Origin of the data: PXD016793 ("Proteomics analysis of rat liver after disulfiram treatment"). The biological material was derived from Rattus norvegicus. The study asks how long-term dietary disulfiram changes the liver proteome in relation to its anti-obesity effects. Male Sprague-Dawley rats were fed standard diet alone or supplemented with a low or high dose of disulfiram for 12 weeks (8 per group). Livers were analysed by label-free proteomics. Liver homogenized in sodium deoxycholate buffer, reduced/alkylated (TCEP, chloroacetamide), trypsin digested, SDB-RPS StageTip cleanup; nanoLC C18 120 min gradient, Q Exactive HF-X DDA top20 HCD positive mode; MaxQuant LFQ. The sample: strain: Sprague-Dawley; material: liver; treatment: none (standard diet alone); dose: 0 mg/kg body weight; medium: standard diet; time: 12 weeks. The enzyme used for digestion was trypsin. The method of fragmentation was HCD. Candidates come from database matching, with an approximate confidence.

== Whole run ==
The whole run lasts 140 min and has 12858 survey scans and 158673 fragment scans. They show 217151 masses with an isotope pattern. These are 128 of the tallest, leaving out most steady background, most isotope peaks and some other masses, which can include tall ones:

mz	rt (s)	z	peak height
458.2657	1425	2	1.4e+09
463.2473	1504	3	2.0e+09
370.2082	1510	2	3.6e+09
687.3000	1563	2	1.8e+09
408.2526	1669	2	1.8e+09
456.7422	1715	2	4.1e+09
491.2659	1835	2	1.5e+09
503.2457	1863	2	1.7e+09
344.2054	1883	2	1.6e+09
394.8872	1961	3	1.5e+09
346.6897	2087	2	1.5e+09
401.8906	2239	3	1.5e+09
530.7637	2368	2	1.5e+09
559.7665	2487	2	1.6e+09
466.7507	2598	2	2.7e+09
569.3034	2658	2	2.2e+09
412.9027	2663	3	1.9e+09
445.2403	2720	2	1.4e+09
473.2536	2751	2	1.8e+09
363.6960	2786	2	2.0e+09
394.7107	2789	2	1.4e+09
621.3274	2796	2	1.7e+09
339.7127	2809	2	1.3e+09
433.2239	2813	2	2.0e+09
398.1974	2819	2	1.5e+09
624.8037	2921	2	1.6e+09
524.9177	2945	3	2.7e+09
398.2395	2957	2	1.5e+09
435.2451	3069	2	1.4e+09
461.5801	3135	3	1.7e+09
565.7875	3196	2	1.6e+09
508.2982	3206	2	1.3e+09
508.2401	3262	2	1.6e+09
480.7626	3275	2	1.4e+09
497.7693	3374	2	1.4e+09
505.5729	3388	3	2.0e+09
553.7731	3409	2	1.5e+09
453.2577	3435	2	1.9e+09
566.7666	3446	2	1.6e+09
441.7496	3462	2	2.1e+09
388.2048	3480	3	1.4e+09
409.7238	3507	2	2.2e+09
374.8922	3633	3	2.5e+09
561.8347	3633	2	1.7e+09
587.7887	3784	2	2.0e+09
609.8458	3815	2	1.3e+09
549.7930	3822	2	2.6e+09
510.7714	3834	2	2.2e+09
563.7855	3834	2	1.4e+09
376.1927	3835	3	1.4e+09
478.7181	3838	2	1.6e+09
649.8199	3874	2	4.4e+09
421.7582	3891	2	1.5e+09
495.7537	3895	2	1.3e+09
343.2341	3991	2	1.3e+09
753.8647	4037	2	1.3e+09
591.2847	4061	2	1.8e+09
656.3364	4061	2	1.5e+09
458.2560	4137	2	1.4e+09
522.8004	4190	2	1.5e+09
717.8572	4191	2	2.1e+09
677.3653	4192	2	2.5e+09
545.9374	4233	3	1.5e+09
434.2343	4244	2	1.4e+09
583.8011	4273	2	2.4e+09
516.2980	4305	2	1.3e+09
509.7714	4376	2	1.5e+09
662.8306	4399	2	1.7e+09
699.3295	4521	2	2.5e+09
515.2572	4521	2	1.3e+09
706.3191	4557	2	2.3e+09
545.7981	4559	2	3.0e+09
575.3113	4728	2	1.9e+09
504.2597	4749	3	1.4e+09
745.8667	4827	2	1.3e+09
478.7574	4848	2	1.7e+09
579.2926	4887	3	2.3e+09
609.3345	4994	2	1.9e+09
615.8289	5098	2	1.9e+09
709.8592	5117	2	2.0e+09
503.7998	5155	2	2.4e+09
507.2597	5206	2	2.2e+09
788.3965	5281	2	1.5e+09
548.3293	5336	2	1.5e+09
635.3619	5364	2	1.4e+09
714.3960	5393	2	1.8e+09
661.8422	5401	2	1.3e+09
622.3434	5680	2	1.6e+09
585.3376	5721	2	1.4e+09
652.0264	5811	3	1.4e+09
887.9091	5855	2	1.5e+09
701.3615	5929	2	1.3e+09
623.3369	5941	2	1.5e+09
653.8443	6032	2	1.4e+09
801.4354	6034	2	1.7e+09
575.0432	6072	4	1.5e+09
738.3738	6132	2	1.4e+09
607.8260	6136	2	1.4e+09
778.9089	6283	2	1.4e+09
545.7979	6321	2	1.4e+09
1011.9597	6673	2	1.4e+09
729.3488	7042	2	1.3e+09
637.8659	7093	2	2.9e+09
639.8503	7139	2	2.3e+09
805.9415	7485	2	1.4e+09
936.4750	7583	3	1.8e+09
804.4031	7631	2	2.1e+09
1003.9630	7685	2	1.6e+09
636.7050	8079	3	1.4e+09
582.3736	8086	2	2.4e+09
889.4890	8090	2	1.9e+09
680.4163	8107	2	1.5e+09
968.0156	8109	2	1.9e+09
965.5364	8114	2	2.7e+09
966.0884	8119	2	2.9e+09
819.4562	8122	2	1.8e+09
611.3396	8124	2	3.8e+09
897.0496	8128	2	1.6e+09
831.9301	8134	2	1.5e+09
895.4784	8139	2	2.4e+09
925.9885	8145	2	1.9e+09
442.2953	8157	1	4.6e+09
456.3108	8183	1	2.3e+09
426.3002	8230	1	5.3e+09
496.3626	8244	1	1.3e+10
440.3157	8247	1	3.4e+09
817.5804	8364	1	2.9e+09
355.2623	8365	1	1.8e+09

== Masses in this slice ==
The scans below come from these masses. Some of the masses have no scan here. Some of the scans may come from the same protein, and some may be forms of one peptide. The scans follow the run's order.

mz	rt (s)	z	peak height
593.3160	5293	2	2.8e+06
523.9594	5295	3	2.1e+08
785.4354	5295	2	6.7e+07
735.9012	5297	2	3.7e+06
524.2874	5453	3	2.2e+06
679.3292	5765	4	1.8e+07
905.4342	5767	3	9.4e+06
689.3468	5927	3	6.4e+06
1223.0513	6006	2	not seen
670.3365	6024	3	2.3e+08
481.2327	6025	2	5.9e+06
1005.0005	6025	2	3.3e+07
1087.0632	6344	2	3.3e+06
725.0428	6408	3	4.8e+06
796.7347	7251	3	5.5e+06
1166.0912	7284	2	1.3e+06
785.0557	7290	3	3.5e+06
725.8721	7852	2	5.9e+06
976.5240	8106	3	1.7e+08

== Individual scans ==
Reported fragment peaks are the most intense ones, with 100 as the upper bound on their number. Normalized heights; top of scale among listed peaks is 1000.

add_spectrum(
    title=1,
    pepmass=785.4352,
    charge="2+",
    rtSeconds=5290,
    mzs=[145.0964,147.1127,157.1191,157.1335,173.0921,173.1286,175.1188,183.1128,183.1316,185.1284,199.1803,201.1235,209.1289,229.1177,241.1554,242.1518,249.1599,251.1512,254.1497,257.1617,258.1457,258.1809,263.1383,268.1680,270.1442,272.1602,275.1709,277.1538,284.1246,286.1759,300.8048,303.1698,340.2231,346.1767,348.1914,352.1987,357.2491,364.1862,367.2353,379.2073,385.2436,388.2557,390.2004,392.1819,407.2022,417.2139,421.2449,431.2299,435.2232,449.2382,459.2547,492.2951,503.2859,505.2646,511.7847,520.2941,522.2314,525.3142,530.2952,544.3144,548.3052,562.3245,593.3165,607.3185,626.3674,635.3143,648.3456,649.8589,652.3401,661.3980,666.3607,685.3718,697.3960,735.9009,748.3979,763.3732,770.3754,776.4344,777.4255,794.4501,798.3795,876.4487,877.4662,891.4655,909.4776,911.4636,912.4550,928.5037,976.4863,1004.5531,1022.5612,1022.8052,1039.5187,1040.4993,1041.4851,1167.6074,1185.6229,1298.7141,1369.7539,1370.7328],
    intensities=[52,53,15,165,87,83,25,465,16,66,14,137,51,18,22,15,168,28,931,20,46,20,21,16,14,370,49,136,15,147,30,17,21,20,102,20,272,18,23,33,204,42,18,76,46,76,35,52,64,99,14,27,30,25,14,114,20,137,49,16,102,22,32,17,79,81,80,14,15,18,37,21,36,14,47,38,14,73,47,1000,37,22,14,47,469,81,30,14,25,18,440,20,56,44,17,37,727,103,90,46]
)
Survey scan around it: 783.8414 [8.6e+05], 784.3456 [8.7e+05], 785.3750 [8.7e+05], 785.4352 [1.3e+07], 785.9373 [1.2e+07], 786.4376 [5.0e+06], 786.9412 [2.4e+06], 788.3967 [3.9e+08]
Assigned peaks:
y1 +K	147.11
y2 +Q	275.17
y3 +L	388.26
y4 +H	525.31
y5 +T	626.37
y6 +A	697.40
y7 +P	794.45
y8 +D	909.48
y9 +I	1022.56
y9++	511.78
y10 +Y	1185.62
y10++	593.32
y11 +I	1298.71
y11++	649.86
y12 +A	1369.75
y12++	685.37
y13++ +T	735.90
b2 +VT	201.12
b3 +A	272.16
b4 +I	385.24
b5 +Y	548.31
b6 +I	661.40
b12++	648.35
y2-H2O	257.16
y2-NH3	258.15
y7-NH3	777.43
y8-H2O	891.47
y9-H2O	1004.55
y10-H2O	1167.61
b2-H2O	183.11
b3-H2O	254.15
b4-H2O	367.24
b5-H2O	530.30
a2	173.13
a4	357.25
parent-H2O++	776.43
internal TA-CO	145.10
internal AI-CO	157.13
internal TA	173.09
internal AI	185.13
internal ID	229.12
internal LQ	242.15
internal IY-CO	249.16
internal HL	251.15
internal PAT	270.14
internal IY	277.15
internal DPA	284.12
internal TAI	286.18
internal AIY	348.19
internal THL	352.20
internal HLQ	379.21
internal YID	392.18
internal PATH	407.20
internal TAIY	449.24
internal IYID	505.26
Best candidate: VTAIYIDPATHLQK
Conf.: confident, 99%

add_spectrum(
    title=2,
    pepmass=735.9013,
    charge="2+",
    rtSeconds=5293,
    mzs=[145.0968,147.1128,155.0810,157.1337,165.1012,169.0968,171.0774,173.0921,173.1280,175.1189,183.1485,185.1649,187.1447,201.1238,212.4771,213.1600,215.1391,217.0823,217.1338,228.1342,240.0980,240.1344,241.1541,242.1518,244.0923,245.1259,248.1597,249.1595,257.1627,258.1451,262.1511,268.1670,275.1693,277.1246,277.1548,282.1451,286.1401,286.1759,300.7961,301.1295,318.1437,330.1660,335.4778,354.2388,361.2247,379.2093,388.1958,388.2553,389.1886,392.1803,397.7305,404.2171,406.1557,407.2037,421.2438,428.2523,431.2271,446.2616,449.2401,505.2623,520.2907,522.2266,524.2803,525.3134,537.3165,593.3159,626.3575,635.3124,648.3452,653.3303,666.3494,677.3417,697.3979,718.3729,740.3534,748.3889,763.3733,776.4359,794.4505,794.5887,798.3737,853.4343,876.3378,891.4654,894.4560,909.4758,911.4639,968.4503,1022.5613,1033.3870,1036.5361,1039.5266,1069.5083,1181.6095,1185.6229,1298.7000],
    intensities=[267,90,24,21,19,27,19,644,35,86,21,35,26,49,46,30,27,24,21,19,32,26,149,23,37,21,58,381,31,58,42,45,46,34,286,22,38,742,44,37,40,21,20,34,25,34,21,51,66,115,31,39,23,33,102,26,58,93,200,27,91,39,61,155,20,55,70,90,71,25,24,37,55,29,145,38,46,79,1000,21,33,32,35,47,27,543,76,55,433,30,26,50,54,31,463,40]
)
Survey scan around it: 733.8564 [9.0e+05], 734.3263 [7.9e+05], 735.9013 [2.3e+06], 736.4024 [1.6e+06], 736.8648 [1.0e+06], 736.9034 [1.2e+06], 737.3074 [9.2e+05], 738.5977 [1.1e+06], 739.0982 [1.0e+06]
Relative to scan 1, the neutral mass is about 99.07 Da lighter. The two peak together, so the shorter may have broken off the longer in the ion source. Shared peaks include scan 1's y5, y6, y7, y8, y9, y10, y10++ and y11. Moved by the same mass: that scan's b3 to 173.09 (b2 here), b4 to 286.18 (b3 here), b5 to 449.24 (b4 here).
Assigned peaks:
y1 +K	147.11
y2 +Q	275.17
y3 +L	388.26
y4 +H	525.31
y5 +T	626.36
y6 +A	697.40
y7 +P	794.45
y7++	397.73
y8 +D	909.48
y9 +I	1022.56
y10 +Y	1185.62
y10++	593.32
y11 +I	1298.70
b2 +TA	173.09
b3 +I	286.18
b4 +Y	449.24
b6 +ID	677.34
y2-H2O	257.16
y2-NH3	258.15
y7-H2O	776.44
y8-H2O	891.47
b2-H2O	155.08
b3-H2O	268.17
b4-H2O	431.23
a2	145.10
a4	421.24
internal PA	169.10
internal LQ	242.15
internal IY-CO	249.16
internal IY	277.15
internal HLQ	379.21
internal YID	392.18
internal PATH	407.20
internal IYID	505.26
internal PATHL	520.29
internal PATHLQ	648.35
Best candidate: TAIYIDPATHLQK
Conf.: confident, 99%

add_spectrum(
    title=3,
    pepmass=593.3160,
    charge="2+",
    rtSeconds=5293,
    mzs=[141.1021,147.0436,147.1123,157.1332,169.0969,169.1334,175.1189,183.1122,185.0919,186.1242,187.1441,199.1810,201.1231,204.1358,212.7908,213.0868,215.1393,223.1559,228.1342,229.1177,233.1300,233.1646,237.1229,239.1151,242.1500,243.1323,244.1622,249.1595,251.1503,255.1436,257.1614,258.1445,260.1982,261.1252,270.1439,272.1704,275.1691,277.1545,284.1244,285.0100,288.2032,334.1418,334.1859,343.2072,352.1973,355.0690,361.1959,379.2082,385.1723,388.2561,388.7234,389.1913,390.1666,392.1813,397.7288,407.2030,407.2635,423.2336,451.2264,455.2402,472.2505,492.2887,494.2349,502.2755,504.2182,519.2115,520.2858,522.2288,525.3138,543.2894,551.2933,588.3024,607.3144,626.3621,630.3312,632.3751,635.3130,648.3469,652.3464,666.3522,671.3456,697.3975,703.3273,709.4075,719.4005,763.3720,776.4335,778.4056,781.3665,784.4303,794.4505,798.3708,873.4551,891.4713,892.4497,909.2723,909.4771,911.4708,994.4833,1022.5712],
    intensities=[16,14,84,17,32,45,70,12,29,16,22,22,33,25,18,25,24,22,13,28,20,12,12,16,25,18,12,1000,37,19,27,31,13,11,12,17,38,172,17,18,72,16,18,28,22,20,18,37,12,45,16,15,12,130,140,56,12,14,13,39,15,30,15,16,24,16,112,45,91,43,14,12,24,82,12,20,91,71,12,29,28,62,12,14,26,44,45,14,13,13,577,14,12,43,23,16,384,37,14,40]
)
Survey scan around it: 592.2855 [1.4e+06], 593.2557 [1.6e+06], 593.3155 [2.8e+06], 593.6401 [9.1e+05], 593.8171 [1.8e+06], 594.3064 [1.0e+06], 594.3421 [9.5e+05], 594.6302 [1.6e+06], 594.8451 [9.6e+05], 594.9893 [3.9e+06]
Relative to scan 2, this peptide measures about 285.17 Da lighter. Recurring here: scan 2's y3, y4, y5, y6, y7, y7++, y8 and y9. Moved by the same mass: scan 2's b6 to 392.18 (b3 here).
Assigned peaks:
y1 +K	147.11
y2 +Q	275.17
y3 +L	388.26
y4 +H	525.31
y5 +T	626.36
y6 +A	697.40
y7 +P	794.45
y7++	397.73
y8 +D	909.48
y8++	455.24
y9 +I	1022.57
b2 +YI	277.15
b3 +D	392.18
b7	798.37
y2-H2O	257.16
y2-NH3	258.14
y7-H2O	776.43
y7-H2O++	388.72
y8-H2O	891.47
y8-NH3	892.45
a2	249.16
internal PA-CO	141.10
internal PA	169.10
internal DP-CO	185.09
internal ID-CO	201.12
internal DP	213.09
internal HL-CO	223.16
internal ID	229.12
internal TH	239.12
internal LQ	242.15
internal HL	251.15
internal PAT	270.14
internal DPA	284.12
internal THL-H2O	334.19
internal THL	352.20
internal HLQ	379.21
internal DPAT	385.17
internal PATH	407.20
internal ATHL	423.23
internal PATHL	520.29
internal PATHLQ	648.35
Best candidate: YIDPATHLQK
Conf.: confident, 99%

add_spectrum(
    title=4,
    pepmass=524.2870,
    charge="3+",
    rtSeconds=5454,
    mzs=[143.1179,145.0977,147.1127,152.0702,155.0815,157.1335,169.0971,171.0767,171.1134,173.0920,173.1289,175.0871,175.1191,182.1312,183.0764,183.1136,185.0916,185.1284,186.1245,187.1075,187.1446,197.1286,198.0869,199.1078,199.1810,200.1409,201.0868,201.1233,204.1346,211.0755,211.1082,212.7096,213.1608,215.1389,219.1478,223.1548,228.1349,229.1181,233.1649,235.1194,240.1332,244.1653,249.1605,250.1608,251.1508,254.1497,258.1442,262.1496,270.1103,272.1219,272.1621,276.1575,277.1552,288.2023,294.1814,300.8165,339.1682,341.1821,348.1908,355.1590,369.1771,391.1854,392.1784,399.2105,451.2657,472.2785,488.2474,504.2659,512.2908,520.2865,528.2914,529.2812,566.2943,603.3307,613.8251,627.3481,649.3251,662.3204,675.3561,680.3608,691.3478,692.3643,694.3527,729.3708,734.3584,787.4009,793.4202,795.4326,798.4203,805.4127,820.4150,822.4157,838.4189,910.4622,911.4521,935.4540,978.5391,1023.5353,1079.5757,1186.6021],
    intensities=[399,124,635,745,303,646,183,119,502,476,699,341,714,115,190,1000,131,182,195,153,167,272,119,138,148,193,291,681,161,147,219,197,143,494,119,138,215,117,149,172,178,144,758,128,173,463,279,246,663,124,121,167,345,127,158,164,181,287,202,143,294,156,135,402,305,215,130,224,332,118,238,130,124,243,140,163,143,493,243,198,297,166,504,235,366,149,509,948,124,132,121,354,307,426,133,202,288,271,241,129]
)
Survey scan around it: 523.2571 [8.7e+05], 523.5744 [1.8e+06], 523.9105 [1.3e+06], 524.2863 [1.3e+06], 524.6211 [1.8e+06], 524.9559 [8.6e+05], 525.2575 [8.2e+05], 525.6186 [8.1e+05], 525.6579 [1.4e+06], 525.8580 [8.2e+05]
Relative to scan 1, this peptide measures about 0.98 Da heavier. Shared peaks include that scan's b2, b3 and y1. Moved by the same mass: scan 1's y2 to 276.16, y5 to 627.35, y7 to 795.43, y8 to 910.46, y9 to 1023.54.
Assigned peaks:
y1 +K	147.11
y2 +Q(+0.98)	276.16
y5 +THL	627.35
y7 +PA	795.43
y8 +D	910.46
y9 +I	1023.54
y10 +Y	1186.60
b2 +VT	201.12
b3 +A	272.16
y2-H2O	258.14
y6-H2O	680.36
y6-NH3++	341.18
b2-H2O	183.11
b3-H2O	254.15
a2	173.13
a3	244.17
internal AIY	348.19
internal YID	392.18
internal PATHL	520.29
Best candidate: VTAIYIDPATHLQ(+0.98)K
Conf.: confident, 98%

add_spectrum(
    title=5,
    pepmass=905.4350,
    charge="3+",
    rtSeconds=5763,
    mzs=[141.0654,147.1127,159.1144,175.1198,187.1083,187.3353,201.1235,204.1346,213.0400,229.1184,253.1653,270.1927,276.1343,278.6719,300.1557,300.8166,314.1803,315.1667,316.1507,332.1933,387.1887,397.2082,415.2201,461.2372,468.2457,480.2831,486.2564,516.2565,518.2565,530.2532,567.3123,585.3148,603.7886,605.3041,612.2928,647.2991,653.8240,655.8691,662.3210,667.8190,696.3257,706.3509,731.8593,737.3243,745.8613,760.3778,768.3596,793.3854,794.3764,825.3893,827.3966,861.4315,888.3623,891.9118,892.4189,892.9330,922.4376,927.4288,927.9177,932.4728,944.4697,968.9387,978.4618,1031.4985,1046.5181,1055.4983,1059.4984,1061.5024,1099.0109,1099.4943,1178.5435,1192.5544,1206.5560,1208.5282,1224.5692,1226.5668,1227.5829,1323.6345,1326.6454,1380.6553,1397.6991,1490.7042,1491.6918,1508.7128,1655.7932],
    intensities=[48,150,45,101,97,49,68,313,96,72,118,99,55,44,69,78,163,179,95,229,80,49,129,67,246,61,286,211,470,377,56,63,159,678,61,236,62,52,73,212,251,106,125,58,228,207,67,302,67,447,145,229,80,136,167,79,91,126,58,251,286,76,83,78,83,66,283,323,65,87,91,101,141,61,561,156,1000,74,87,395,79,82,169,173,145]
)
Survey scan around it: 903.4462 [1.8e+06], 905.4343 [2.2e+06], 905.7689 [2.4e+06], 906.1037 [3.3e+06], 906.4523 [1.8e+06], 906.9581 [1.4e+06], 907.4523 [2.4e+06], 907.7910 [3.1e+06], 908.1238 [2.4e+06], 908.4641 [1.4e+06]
Assigned peaks:
y1 +K	147.11
y2 +G	204.13
y3 +Q	332.19
y4 +E	461.24
y5 +G	518.26
y6 +E	647.30
y7 +L	760.38
y8 +T	861.43
y9 +A	932.47
y10 +E	1061.50
y11 +Y	1224.57
y12 +V	1323.63
y12++	662.32
y13 +G	1380.66
y14 +Q	1508.71
y15 +F	1655.79
y19++	1055.50
b2 +LR	270.19
b5 +GYD	605.30
b6 +Y	768.36
b7 +G	825.39
b8 +P	922.44
b9 +H	1059.50
b9++	530.25
b10 +F	1206.56
b10++	603.79
b11++ +Q	667.82
b12++ +G	696.33
b13 +V	1490.70
b13++	745.86
b14++ +Y	827.40
b15++ +E	891.91
b16++ +A	927.43
b19++ +TLE	1099.01
y2-NH3	187.11
y3-H2O	314.18
y3-NH3	315.17
y14-NH3	1491.69
b2-NH3	253.17
b17-H2O++	968.94
a9	1031.50
internal FQ	276.13
internal LEG	300.16
internal EATL	415.22
b15++ isotope	892.42
Best candidate: LRGYDYGPHFQGVYEATLEGEQGK
Conf.: confident, 99%

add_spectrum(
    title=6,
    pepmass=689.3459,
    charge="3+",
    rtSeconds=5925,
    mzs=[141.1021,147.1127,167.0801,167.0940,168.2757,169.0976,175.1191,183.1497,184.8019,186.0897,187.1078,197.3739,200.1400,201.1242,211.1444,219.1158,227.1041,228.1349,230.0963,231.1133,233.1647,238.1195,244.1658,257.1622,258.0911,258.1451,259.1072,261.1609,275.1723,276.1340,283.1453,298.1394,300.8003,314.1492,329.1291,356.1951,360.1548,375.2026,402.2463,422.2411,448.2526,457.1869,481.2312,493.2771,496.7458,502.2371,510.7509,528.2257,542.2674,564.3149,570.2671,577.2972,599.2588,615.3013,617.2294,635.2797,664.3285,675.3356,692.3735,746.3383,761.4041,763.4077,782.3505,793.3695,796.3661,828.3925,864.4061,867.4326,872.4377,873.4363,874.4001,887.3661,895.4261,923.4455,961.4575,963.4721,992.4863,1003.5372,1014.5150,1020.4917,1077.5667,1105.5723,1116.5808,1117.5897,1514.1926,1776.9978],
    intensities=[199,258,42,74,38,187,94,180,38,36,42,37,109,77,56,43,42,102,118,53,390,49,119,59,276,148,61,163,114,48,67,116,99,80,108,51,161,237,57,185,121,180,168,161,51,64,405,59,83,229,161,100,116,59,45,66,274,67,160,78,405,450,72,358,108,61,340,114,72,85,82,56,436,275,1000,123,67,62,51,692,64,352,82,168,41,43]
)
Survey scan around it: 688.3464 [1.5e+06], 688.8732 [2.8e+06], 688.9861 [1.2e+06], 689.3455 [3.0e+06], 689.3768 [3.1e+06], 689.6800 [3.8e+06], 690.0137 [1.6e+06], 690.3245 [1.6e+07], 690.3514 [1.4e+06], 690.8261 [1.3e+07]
Assigned peaks:
y1 +R	175.12
y4 +SVS	448.25
y5 +E	577.30
y6 +S	664.33
y7 +E	793.37
y8 +A	864.41
y9 +P	961.46
y9++	481.23
b2 +LF	261.16
b4 +DH(+57.02)	570.27
b6 +PE	796.37
b7 +V	895.43
b8 +P	992.49
b8++	496.75
b9 +I	1105.57
a2	233.16
a7	867.43
a9	1077.57
internal PAE	298.14
internal FDH(+57.02)	457.19
Best candidate: LFDH(+57.02)PEVPIPAESESVSR
Conf.: leaning, 70%

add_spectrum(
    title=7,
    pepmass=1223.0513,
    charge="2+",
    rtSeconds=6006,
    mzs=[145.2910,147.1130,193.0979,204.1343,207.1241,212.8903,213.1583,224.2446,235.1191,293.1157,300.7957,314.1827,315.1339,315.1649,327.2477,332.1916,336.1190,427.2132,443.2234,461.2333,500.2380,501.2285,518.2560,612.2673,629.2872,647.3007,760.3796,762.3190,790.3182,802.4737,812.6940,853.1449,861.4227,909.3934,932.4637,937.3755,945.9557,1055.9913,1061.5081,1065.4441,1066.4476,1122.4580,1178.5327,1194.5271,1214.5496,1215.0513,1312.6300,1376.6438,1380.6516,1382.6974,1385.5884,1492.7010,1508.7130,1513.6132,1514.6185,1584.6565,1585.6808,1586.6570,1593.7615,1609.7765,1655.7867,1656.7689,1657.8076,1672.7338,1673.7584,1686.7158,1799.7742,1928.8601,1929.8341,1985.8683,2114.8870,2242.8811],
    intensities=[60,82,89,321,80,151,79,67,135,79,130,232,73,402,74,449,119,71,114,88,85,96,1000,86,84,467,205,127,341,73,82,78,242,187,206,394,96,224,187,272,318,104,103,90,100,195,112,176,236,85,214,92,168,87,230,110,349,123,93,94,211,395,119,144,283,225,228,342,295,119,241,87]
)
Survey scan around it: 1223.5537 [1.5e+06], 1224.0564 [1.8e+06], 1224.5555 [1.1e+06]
Against scan 5, this peptide measures about 269.20 Da lighter. The peaks in common include scan 5's y6, y7, y8, y9, y10, y13, y14 and y15. Shifted by that mass: that scan's b9 to 790.32 (b7 here), b10 to 937.38 (b8 here).
Assigned peaks:
y1 +K	147.11
y2 +G	204.13
y3 +Q	332.19
y4 +E	461.23
y5 +G	518.26
y6 +E	647.30
y7 +L	760.38
y8 +T	861.42
y9 +A	932.46
y10 +E	1061.51
y13 +GVY	1380.65
y14 +Q	1508.71
y15 +F	1655.79
y21++	1194.53
b3 +GYD	336.12
b7	790.32
b8 +F	937.38
b9 +Q	1065.44
b10 +G	1122.46
b13 +VYE	1513.61
b14 +A	1584.66
y3-H2O	314.18
y3-NH3	315.16
y4-H2O	443.22
y5-H2O	500.24
y5-NH3	501.23
y6-H2O	629.29
a2	193.10
a7	762.32
parent-NH3++	1214.55
internal PH-CO	207.12
internal PH	235.12
b9 isotope	1066.45
parent-NH3++ isotope	1215.05
Best candidate: GYDYGPHFQGVYEATLEGEQGK
Conf.: confident, 99%

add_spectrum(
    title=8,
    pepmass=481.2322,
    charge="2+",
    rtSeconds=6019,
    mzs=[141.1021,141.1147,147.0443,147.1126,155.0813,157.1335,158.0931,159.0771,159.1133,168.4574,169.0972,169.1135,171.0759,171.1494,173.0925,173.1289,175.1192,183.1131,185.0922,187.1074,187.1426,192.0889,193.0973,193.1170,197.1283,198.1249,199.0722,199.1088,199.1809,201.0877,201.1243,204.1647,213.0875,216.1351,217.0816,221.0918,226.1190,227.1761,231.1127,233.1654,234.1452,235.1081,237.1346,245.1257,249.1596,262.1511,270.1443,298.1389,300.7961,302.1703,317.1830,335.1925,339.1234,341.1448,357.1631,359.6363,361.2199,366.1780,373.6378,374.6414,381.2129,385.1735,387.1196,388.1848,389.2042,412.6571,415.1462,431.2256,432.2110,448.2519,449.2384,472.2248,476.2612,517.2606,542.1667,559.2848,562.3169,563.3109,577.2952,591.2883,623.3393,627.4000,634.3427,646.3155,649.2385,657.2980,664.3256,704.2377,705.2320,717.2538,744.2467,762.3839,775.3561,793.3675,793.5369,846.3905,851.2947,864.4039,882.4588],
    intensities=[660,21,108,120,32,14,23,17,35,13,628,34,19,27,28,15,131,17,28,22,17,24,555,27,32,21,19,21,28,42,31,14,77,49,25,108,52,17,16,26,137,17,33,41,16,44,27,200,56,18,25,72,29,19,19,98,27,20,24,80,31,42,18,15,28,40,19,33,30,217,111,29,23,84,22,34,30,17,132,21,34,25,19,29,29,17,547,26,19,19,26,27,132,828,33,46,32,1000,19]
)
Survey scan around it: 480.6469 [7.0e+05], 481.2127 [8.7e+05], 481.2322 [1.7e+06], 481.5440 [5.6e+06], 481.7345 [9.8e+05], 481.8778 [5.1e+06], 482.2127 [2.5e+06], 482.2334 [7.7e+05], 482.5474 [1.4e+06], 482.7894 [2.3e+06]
Assigned peaks:
y1 +R	175.12
y2 +S	262.15
y3 +V	361.22
y4 +S	448.25
y5 +E	577.30
y6 +S	664.33
y7 +E	793.37
y8 +A	864.40
b2 +PA	169.10
b3 +E	298.14
b4 +S	385.17
y1-NH3	158.09
y2-NH3	245.13
y4-NH3	431.23
y5-H2O	559.28
y6-H2O	646.32
y7-H2O	775.36
y7-H2O++	388.18
y8-H2O	846.39
a2	141.10
a3	270.14
parent-H2O++	472.22
internal SV-CO	159.11
internal AE-CO	173.09
internal SV	187.11
internal ES-H2O	199.07
internal AE	201.09
internal ES	217.08
Best candidate: PAESESVSR
Conf.: confident, 99%

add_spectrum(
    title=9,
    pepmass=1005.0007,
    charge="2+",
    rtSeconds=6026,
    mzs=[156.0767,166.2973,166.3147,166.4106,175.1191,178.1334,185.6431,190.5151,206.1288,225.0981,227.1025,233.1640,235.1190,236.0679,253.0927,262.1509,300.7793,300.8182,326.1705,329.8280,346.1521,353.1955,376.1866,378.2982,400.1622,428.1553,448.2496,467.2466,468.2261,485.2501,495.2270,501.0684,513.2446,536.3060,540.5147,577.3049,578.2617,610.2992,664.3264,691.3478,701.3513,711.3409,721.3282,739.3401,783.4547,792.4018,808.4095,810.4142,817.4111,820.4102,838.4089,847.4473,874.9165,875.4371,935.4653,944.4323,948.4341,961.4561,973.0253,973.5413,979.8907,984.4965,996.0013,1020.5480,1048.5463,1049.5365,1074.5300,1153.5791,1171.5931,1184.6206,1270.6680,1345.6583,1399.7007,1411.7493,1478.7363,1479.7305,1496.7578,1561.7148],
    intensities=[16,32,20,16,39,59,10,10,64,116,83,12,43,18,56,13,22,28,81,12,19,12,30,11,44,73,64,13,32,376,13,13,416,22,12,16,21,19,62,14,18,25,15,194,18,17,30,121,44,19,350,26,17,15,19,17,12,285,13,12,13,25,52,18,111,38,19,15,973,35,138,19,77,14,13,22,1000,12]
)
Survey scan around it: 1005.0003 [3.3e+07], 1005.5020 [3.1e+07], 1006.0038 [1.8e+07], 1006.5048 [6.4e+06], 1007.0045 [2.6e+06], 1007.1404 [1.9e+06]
Relative to scan 8, the neutral mass is about 1047.54 Da heavier. The two peak together, so the shorter may have broken off the longer in the ion source. Recurring here: scan 8's y1, y2, y4 and y6.
Assigned peaks:
y1 +R	175.12
y2 +S	262.15
y4 +SV	448.25
y6 +SE	664.33
y9 +PAE	961.46
y10 +I	1074.53
y11 +P	1171.59
y12 +V	1270.67
y13 +E	1399.70
y14 +P	1496.76
y15++ +H	817.41
y16++ +D	874.92
b3 +LFD	376.19
b4 +H	513.24
b5 +P	610.30
b6 +E	739.34
b7 +V	838.41
b8 +P	935.47
b9 +I	1048.55
y9-NH3	944.43
y11-H2O	1153.58
y13-H2O++	691.35
y14-H2O	1478.74
y14-NH3	1479.73
y15-H2O++	808.41
b6-H2O	721.33
a2	233.16
a4	485.25
a6	711.34
a7	810.41
a9	1020.55
parent-H2O++	996.00
internal DH-CO	225.10
internal PE	227.10
internal HP	235.12
internal DH	253.09
internal PEV	326.17
internal FDH	400.16
internal PEVPI	536.31
Best candidate: LFDHPEVPIPAESESVSR
Conf.: confident, 99%

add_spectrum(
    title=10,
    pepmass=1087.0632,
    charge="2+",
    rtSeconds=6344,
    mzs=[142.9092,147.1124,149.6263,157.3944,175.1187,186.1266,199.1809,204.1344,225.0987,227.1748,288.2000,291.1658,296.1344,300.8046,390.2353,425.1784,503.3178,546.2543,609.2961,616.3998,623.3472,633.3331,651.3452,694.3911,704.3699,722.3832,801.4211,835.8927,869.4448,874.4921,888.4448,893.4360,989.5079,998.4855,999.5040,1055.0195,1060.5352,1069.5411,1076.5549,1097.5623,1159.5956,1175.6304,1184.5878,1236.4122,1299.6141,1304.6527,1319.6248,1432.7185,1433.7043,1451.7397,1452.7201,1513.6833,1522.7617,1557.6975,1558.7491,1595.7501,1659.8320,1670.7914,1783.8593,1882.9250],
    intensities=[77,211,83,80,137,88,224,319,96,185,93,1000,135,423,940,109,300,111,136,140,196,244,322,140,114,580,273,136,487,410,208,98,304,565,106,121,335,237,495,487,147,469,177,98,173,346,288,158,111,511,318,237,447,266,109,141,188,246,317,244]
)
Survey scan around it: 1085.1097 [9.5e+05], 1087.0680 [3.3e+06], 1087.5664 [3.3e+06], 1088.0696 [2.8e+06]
Assigned peaks:
y1 +K	147.11
y2 +G	204.13
y3 +S	291.17
y4 +V	390.24
y5 +I	503.32
y6 +L	616.40
y9 +SGN	874.49
y10 +D	989.51
y11 +S	1076.55
y12 +V	1175.63
y13 +E	1304.65
y14 +F	1451.74
y15 +A	1522.76
y16 +H	1659.83
b2 +LL	227.17
b6	651.35
b7 +A	722.38
b8 +F	869.44
b9 +E	998.49
b10 +V	1097.56
b11 +S	1184.59
b12 +D	1299.61
b15 +SGN	1557.70
b16 +L	1670.79
b16++	835.89
b17 +I	1783.86
b18 +V	1882.93
y14-H2O	1433.70
b6-H2O	633.33
b7-H2O	704.37
a2	199.18
a6	623.35
internal SH	225.10
internal ASH	296.13
internal EASH	425.18
Best candidate: LLEASHAFEVSDSGNLIVSGK
Conf.: confident, 99%

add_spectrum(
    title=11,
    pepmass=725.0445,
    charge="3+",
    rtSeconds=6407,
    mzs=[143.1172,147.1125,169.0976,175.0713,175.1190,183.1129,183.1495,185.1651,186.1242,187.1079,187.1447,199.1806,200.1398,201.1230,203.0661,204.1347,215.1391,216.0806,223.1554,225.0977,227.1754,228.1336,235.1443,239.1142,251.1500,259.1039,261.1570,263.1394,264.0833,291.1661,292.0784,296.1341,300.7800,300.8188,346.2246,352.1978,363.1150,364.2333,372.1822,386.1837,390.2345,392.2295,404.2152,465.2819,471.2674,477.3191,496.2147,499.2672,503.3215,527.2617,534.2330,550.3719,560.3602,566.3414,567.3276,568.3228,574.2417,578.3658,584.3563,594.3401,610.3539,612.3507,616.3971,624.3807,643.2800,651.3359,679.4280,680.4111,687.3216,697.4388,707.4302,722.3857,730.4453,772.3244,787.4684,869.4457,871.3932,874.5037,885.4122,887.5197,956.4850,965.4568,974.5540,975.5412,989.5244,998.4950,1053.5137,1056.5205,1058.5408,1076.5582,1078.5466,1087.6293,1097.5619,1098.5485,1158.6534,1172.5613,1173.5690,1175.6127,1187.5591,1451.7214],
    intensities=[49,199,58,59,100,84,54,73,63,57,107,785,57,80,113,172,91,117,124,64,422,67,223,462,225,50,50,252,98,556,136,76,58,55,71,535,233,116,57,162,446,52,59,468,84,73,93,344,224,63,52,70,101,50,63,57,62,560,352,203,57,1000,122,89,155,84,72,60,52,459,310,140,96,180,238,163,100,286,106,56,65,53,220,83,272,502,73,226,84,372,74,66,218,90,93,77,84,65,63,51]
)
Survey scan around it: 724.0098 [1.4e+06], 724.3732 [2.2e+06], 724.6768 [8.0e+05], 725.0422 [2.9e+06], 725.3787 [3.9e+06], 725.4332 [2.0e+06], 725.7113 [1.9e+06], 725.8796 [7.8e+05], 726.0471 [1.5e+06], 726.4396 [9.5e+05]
Same neutral mass as scan 10, at another charge. The peaks in common include that scan's y4, y5, y6, y9, y10, y11, y12 and y14.
Assigned peaks:
y1 +K	147.11
y2 +G	204.13
y3 +S	291.17
y4 +V	390.23
y5 +I	503.32
y6 +L	616.40
y7 +N	730.45
y8 +G	787.47
y9 +S	874.50
y10 +D	989.52
y11 +S	1076.56
y12 +V	1175.61
y14 +FE	1451.72
b2 +LL	227.18
b7	722.39
b8 +F	869.45
b9 +E	998.50
b10 +V	1097.56
y2-H2O	186.12
y2-NH3	187.11
y11-H2O	1058.54
y19-NH3++	965.46
a2	199.18
internal SGN	259.10
internal ASH	296.13
Best candidate: LLEASHAFEVSDSGNLIVSGK
Conf.: confident, 99%

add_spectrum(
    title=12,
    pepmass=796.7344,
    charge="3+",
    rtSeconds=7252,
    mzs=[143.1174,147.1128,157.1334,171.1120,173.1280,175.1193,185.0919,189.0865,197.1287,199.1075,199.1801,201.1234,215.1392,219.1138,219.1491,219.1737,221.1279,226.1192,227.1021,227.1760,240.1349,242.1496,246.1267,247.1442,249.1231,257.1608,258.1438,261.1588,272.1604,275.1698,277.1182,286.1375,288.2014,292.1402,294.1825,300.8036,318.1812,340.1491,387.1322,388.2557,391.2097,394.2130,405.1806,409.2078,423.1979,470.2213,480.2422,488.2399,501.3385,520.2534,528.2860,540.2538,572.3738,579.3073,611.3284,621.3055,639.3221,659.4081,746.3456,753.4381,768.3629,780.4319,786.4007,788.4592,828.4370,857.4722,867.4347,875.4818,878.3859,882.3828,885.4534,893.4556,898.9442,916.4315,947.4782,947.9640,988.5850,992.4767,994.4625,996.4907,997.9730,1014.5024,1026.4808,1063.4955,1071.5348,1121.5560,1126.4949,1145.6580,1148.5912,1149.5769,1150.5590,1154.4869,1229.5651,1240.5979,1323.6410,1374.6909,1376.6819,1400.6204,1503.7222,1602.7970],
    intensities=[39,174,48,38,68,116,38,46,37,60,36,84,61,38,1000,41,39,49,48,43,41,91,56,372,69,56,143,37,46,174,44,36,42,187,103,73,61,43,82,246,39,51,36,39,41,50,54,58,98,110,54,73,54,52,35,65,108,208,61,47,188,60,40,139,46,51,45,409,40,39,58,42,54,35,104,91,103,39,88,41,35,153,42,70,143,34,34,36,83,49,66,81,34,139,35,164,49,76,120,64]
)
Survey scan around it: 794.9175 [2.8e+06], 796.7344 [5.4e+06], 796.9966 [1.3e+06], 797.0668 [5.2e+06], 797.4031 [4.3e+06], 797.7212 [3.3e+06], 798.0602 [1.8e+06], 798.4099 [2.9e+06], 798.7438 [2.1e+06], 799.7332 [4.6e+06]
Assigned peaks:
y1 +K	147.11
y2 +Q	275.17
y3 +L	388.26
y4 +I	501.34
y5 +A	572.37
y6 +S	659.41
y7 +E	788.46
y8 +S	875.48
y10 +C(+57.02)L	1148.59
y11++ +E	639.32
y12 +P	1374.69
y13 +E	1503.72
y14 +V	1602.80
y15++ +H(+57.02)	898.94
y16++ +P	947.48
y18++ +FT	1071.53
b2 +FV	247.14
b3 +F	394.21
b6 +TPH(+57.02)	786.40
b7 +V	885.45
b8 +E	1014.50
b10 +PE	1240.60
b11 +C(+57.02)	1400.62
b19++	1121.56
y2-H2O	257.16
y2-NH3	258.14
y8-H2O	857.47
b7-H2O	867.43
b8-H2O	996.49
a2	219.15
internal TP-CO	171.11
internal LS-CO	173.13
internal TP	199.11
internal IL-CO	199.18
internal LS	201.12
internal FT-CO	221.13
internal EP	227.10
internal IL	227.18
internal LQ	242.15
internal FT	249.12
internal SAI	272.16
internal PH(+57.02)	292.14
internal PEC(+57.02)	387.13
internal PH(+57.02)V	391.21
internal H(+57.02)VE	423.20
internal PH(+57.02)VE	520.25
internal FTPH(+57.02)	540.25
internal PH(+57.02)VEPE	746.35
Best candidate: FVFTPH(+57.02)VEPEC(+57.02)LSESAILQK
Conf.: fairly confident, 90%

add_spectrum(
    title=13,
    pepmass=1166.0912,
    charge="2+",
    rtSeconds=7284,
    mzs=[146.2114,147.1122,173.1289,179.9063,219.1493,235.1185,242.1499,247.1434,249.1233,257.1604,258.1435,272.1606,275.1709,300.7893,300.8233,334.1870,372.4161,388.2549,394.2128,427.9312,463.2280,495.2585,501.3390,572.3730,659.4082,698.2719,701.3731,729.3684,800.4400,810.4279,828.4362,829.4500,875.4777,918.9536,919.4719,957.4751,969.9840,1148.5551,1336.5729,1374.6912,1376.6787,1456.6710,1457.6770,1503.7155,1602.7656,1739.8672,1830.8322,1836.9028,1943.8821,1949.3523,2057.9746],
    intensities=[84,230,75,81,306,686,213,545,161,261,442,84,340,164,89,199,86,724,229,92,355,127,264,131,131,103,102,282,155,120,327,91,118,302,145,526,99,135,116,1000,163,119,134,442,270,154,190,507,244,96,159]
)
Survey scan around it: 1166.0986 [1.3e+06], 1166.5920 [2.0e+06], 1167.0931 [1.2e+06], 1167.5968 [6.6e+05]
Relative to scan 12, the neutral mass is about 57.01 Da lighter. The peaks in common include that scan's y2, y3, y4, y5, y6, y8, y12 and y13. Moved by the same mass, divided by the ion's charge: that scan's b7 to 828.44, b8 to 957.48, y16++ to 918.95.
Assigned peaks:
y1 +K	147.11
y2 +Q	275.17
y3 +L	388.25
y4 +I	501.34
y5 +A	572.37
y6 +S	659.41
y8 +SE	875.48
y12	1374.69
y13 +E	1503.72
y15 +HV	1739.87
y16 +P	1836.90
y16++	918.95
b2 +FV	247.14
b3 +F	394.21
b4 +T	495.26
b6 +PH	729.37
b7 +V	828.44
b8 +E	957.48
b12	1456.67
b16	1830.83
b17 +I	1943.88
y2-H2O	257.16
y2-NH3	258.14
b7-H2O	810.43
a2	219.15
a6	701.37
a7	800.44
internal PH	235.12
internal LQ	242.15
internal FT	249.12
internal SAI	272.16
internal PHV	334.19
internal PHVE	463.23
b12 isotope	1457.68
Best candidate: FVFTPHVEPEC(+57.02)LSESAILQK
Conf.: confident, 99%

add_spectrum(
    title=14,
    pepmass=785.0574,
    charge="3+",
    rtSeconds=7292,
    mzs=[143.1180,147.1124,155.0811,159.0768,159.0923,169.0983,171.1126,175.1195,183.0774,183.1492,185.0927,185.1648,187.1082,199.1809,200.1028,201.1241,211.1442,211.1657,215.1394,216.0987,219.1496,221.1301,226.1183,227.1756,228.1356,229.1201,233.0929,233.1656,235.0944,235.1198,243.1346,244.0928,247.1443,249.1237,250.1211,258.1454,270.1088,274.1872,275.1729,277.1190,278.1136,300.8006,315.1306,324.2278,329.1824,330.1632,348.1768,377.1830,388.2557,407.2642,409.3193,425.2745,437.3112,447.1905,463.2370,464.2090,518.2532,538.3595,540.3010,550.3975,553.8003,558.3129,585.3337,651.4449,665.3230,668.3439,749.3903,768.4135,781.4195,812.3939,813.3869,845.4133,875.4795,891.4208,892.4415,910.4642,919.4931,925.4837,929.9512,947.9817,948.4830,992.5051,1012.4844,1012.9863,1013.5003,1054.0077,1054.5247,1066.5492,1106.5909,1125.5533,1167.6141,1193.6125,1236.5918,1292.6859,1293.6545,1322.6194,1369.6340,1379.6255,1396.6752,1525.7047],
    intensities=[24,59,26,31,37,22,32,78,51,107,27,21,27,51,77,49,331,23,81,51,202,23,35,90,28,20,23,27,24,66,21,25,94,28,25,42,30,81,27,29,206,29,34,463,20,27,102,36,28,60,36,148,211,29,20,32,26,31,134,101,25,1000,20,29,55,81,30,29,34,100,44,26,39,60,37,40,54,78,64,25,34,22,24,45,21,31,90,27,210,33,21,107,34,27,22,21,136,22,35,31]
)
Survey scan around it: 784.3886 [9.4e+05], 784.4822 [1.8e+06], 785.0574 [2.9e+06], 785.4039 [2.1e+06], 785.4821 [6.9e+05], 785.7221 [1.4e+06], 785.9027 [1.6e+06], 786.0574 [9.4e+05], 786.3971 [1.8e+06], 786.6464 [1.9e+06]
Assigned peaks:
y1 +K	147.11
y2 +Q	275.17
y3 +L	388.26
y8	875.48
y12	1396.68
y13 +E	1525.70
y16++ +PHV	929.95
y18++ +FT	1054.01
b2 +FV	247.14
b9	1054.52
y2-NH3	258.15
y12-NH3	1379.63
a2	219.15
Best candidate: FVFTPHVEPEC(+57.02)LSESAILQK with a sodium ion in place of a proton (+21.982 Da) (unlocalised)
Conf.: tentative, 40%

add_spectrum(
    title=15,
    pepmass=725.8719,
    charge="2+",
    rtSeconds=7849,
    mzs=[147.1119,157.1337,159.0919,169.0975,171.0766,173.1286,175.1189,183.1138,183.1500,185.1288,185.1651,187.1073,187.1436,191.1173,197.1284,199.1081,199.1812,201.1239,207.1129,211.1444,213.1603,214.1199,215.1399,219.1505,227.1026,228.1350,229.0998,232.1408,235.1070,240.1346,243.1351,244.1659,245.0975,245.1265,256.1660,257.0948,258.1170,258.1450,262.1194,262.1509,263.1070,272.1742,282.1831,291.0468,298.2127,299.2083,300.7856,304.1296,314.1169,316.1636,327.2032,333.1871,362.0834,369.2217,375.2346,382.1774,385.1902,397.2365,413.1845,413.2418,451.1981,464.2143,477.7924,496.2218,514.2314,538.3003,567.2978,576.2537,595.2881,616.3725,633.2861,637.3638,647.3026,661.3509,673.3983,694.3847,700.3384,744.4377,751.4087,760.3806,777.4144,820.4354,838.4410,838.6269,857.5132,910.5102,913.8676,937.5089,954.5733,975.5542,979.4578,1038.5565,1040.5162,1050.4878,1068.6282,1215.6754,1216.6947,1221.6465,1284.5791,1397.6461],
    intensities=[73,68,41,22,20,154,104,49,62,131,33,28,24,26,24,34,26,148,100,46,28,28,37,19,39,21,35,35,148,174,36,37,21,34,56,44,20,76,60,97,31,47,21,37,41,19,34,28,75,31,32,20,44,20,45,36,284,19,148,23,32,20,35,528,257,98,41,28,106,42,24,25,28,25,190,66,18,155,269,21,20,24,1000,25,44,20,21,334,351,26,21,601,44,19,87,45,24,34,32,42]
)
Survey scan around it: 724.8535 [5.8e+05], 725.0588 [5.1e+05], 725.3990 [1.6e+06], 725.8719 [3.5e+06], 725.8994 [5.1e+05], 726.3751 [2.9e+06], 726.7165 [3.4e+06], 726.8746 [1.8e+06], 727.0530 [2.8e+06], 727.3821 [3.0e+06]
Assigned peaks:
y1 +R	175.12
y2 +S	262.15
y3 +I	375.23
y4 +Y	538.30
y5 +V	637.36
y6 +G	694.38
y7 +G	751.41
y8 +S	838.44
y9 +V	937.51
y10 +T	1038.56
b2 +C(+39.99)L	257.09
b3 +G	314.12
b4 +V	413.18
b5 +T	514.23
b7 +VS	700.34
y2-NH3	245.13
y8-H2O	820.44
b5-H2O	496.22
b6-H2O	595.29
a2	229.10
a4	385.19
internal VS-H2O	169.10
internal VT-CO	173.13
internal VT-H2O	183.11
internal VS	187.11
internal VT	201.12
internal GGV	214.12
internal GVT-H2O	240.13
internal GVT	258.15
Best candidate: C(+39.99)LGVTVSGGVYISR
Conf.: leaning, 75%

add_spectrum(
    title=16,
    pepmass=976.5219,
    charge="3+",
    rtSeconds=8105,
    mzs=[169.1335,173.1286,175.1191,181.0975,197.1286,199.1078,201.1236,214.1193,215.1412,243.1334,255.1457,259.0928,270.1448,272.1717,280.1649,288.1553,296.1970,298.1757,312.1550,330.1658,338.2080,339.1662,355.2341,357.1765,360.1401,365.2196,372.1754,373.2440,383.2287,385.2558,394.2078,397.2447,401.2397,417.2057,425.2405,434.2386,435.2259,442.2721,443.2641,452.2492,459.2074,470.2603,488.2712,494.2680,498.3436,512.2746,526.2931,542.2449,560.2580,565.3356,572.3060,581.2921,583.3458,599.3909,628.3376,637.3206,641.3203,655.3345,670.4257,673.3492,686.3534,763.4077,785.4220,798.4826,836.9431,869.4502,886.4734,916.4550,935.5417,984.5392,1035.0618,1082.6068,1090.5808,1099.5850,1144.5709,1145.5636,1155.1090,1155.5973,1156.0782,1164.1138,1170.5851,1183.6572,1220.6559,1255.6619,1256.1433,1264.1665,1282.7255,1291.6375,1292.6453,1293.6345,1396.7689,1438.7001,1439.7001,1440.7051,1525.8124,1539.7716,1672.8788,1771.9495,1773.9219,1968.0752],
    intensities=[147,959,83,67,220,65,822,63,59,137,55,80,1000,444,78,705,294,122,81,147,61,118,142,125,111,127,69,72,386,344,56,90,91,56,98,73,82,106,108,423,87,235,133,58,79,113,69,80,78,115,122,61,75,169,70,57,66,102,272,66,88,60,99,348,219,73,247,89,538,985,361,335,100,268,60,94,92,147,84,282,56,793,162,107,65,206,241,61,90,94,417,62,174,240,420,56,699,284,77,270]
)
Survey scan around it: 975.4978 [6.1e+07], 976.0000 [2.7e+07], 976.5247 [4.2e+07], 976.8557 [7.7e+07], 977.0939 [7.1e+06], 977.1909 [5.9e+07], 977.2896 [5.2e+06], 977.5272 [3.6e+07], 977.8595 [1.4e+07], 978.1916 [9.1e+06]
Assigned peaks:
y1 +R	175.12
y2 +P	272.17
y3 +L	385.26
y4 +I	498.34
y5 +T	599.39
y6 +A	670.43
y7 +Q	798.48
y8 +H	935.54
y9 +F	1082.61
y10 +T	1183.66
y11 +V	1282.73
y12 +N	1396.77
y13 +E	1525.81
y13++	763.41
y14 +F	1672.88
y14++	836.94
y15 +V	1771.95
y15++	886.47
y17 +PV	1968.08
y17++	984.54
y18++ +T	1035.06
y19++ +E	1099.59
y20++ +E	1164.11
y21++ +L	1220.66
y22++ +S	1264.17
b2 +SL	201.12
b3 +S	288.16
b4 +L	401.24
b5 +S	488.27
y2-NH3	255.15
y19-H2O++	1090.58
y20-H2O++	1155.11
y20-NH3++	1155.60
b3-H2O	270.14
b4-H2O	383.23
b5-H2O	470.26
b6-H2O	583.35
b21-H2O++	1156.08
a2	173.13
a4	373.24
internal PV-CO	169.13
internal TP-H2O	181.10
internal PV	197.13
internal TP	199.11
internal NV	214.12
internal TI	215.14
internal LE	243.13
internal EE	259.09
internal TPV-H2O	280.16
internal PVV	296.20
internal TPV	298.18
internal SLE-H2O	312.16
internal SLE	330.17
internal EET	360.14
internal LEE	372.18
internal TPVV	397.24
internal PVVF	443.26
internal SLEE	459.21
internal PVVFE	572.31
internal PVVFEN	686.35
Best candidate: SLSLSLEETPVVFENVTFHQATILPR
Conf.: confident, 99%

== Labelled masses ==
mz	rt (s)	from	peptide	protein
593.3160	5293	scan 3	YIDPATHLQK	Fasn
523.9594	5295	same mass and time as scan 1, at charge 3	VTAIYIDPATHLQK	Fasn
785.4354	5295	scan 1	VTAIYIDPATHLQK	Fasn
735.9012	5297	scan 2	TAIYIDPATHLQK	Fasn
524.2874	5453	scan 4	VTAIYIDPATHLQ(+0.98)K	Fasn
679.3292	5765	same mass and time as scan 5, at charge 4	LRGYDYGPHFQGVYEATLEGEQGK	Fasn
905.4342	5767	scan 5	LRGYDYGPHFQGVYEATLEGEQGK	Fasn
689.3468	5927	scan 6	LFDH(+57.02)PEVPIPAESESVSR (uncertain)	Fasn, if the peptide is right
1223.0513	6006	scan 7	GYDYGPHFQGVYEATLEGEQGK	Fasn
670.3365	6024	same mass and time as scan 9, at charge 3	LFDHPEVPIPAESESVSR	Fasn
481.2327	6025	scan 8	PAESESVSR	Fasn
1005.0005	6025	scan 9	LFDHPEVPIPAESESVSR	Fasn
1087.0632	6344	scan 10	LLEASHAFEVSDSGNLIVSGK	Fasn
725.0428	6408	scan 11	LLEASHAFEVSDSGNLIVSGK	Fasn
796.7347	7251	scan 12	FVFTPH(+57.02)VEPEC(+57.02)LSESAILQK	Fasn
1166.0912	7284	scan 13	FVFTPHVEPEC(+57.02)LSESAILQK	Fasn
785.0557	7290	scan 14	FVFTPHVEPEC(+57.02)LSESAILQK and a sodium ion in place of a proton (+21.982 Da), position not fixed by the fragments (only a guess)	Fasn, if the peptide is right
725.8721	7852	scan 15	C(+39.99)LGVTVSGGVYISR (uncertain)	Fasn, if the peptide is right
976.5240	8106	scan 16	SLSLSLEETPVVFENVTFHQATILPR	Fasn

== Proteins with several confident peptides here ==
- Scans 1, 2, 3, 4, 5, 7, 8, 9, 10, 11, 12, 13 and 16: 10 peptides of Fatty acid synthase (Fasn, P12785). These scans cover residues 902-927, 937-957, 968-985, 997-1020, 1053-1066 and 1118-1137 of its 2505 residues. Scans 6, 14 and 15 may belong here too.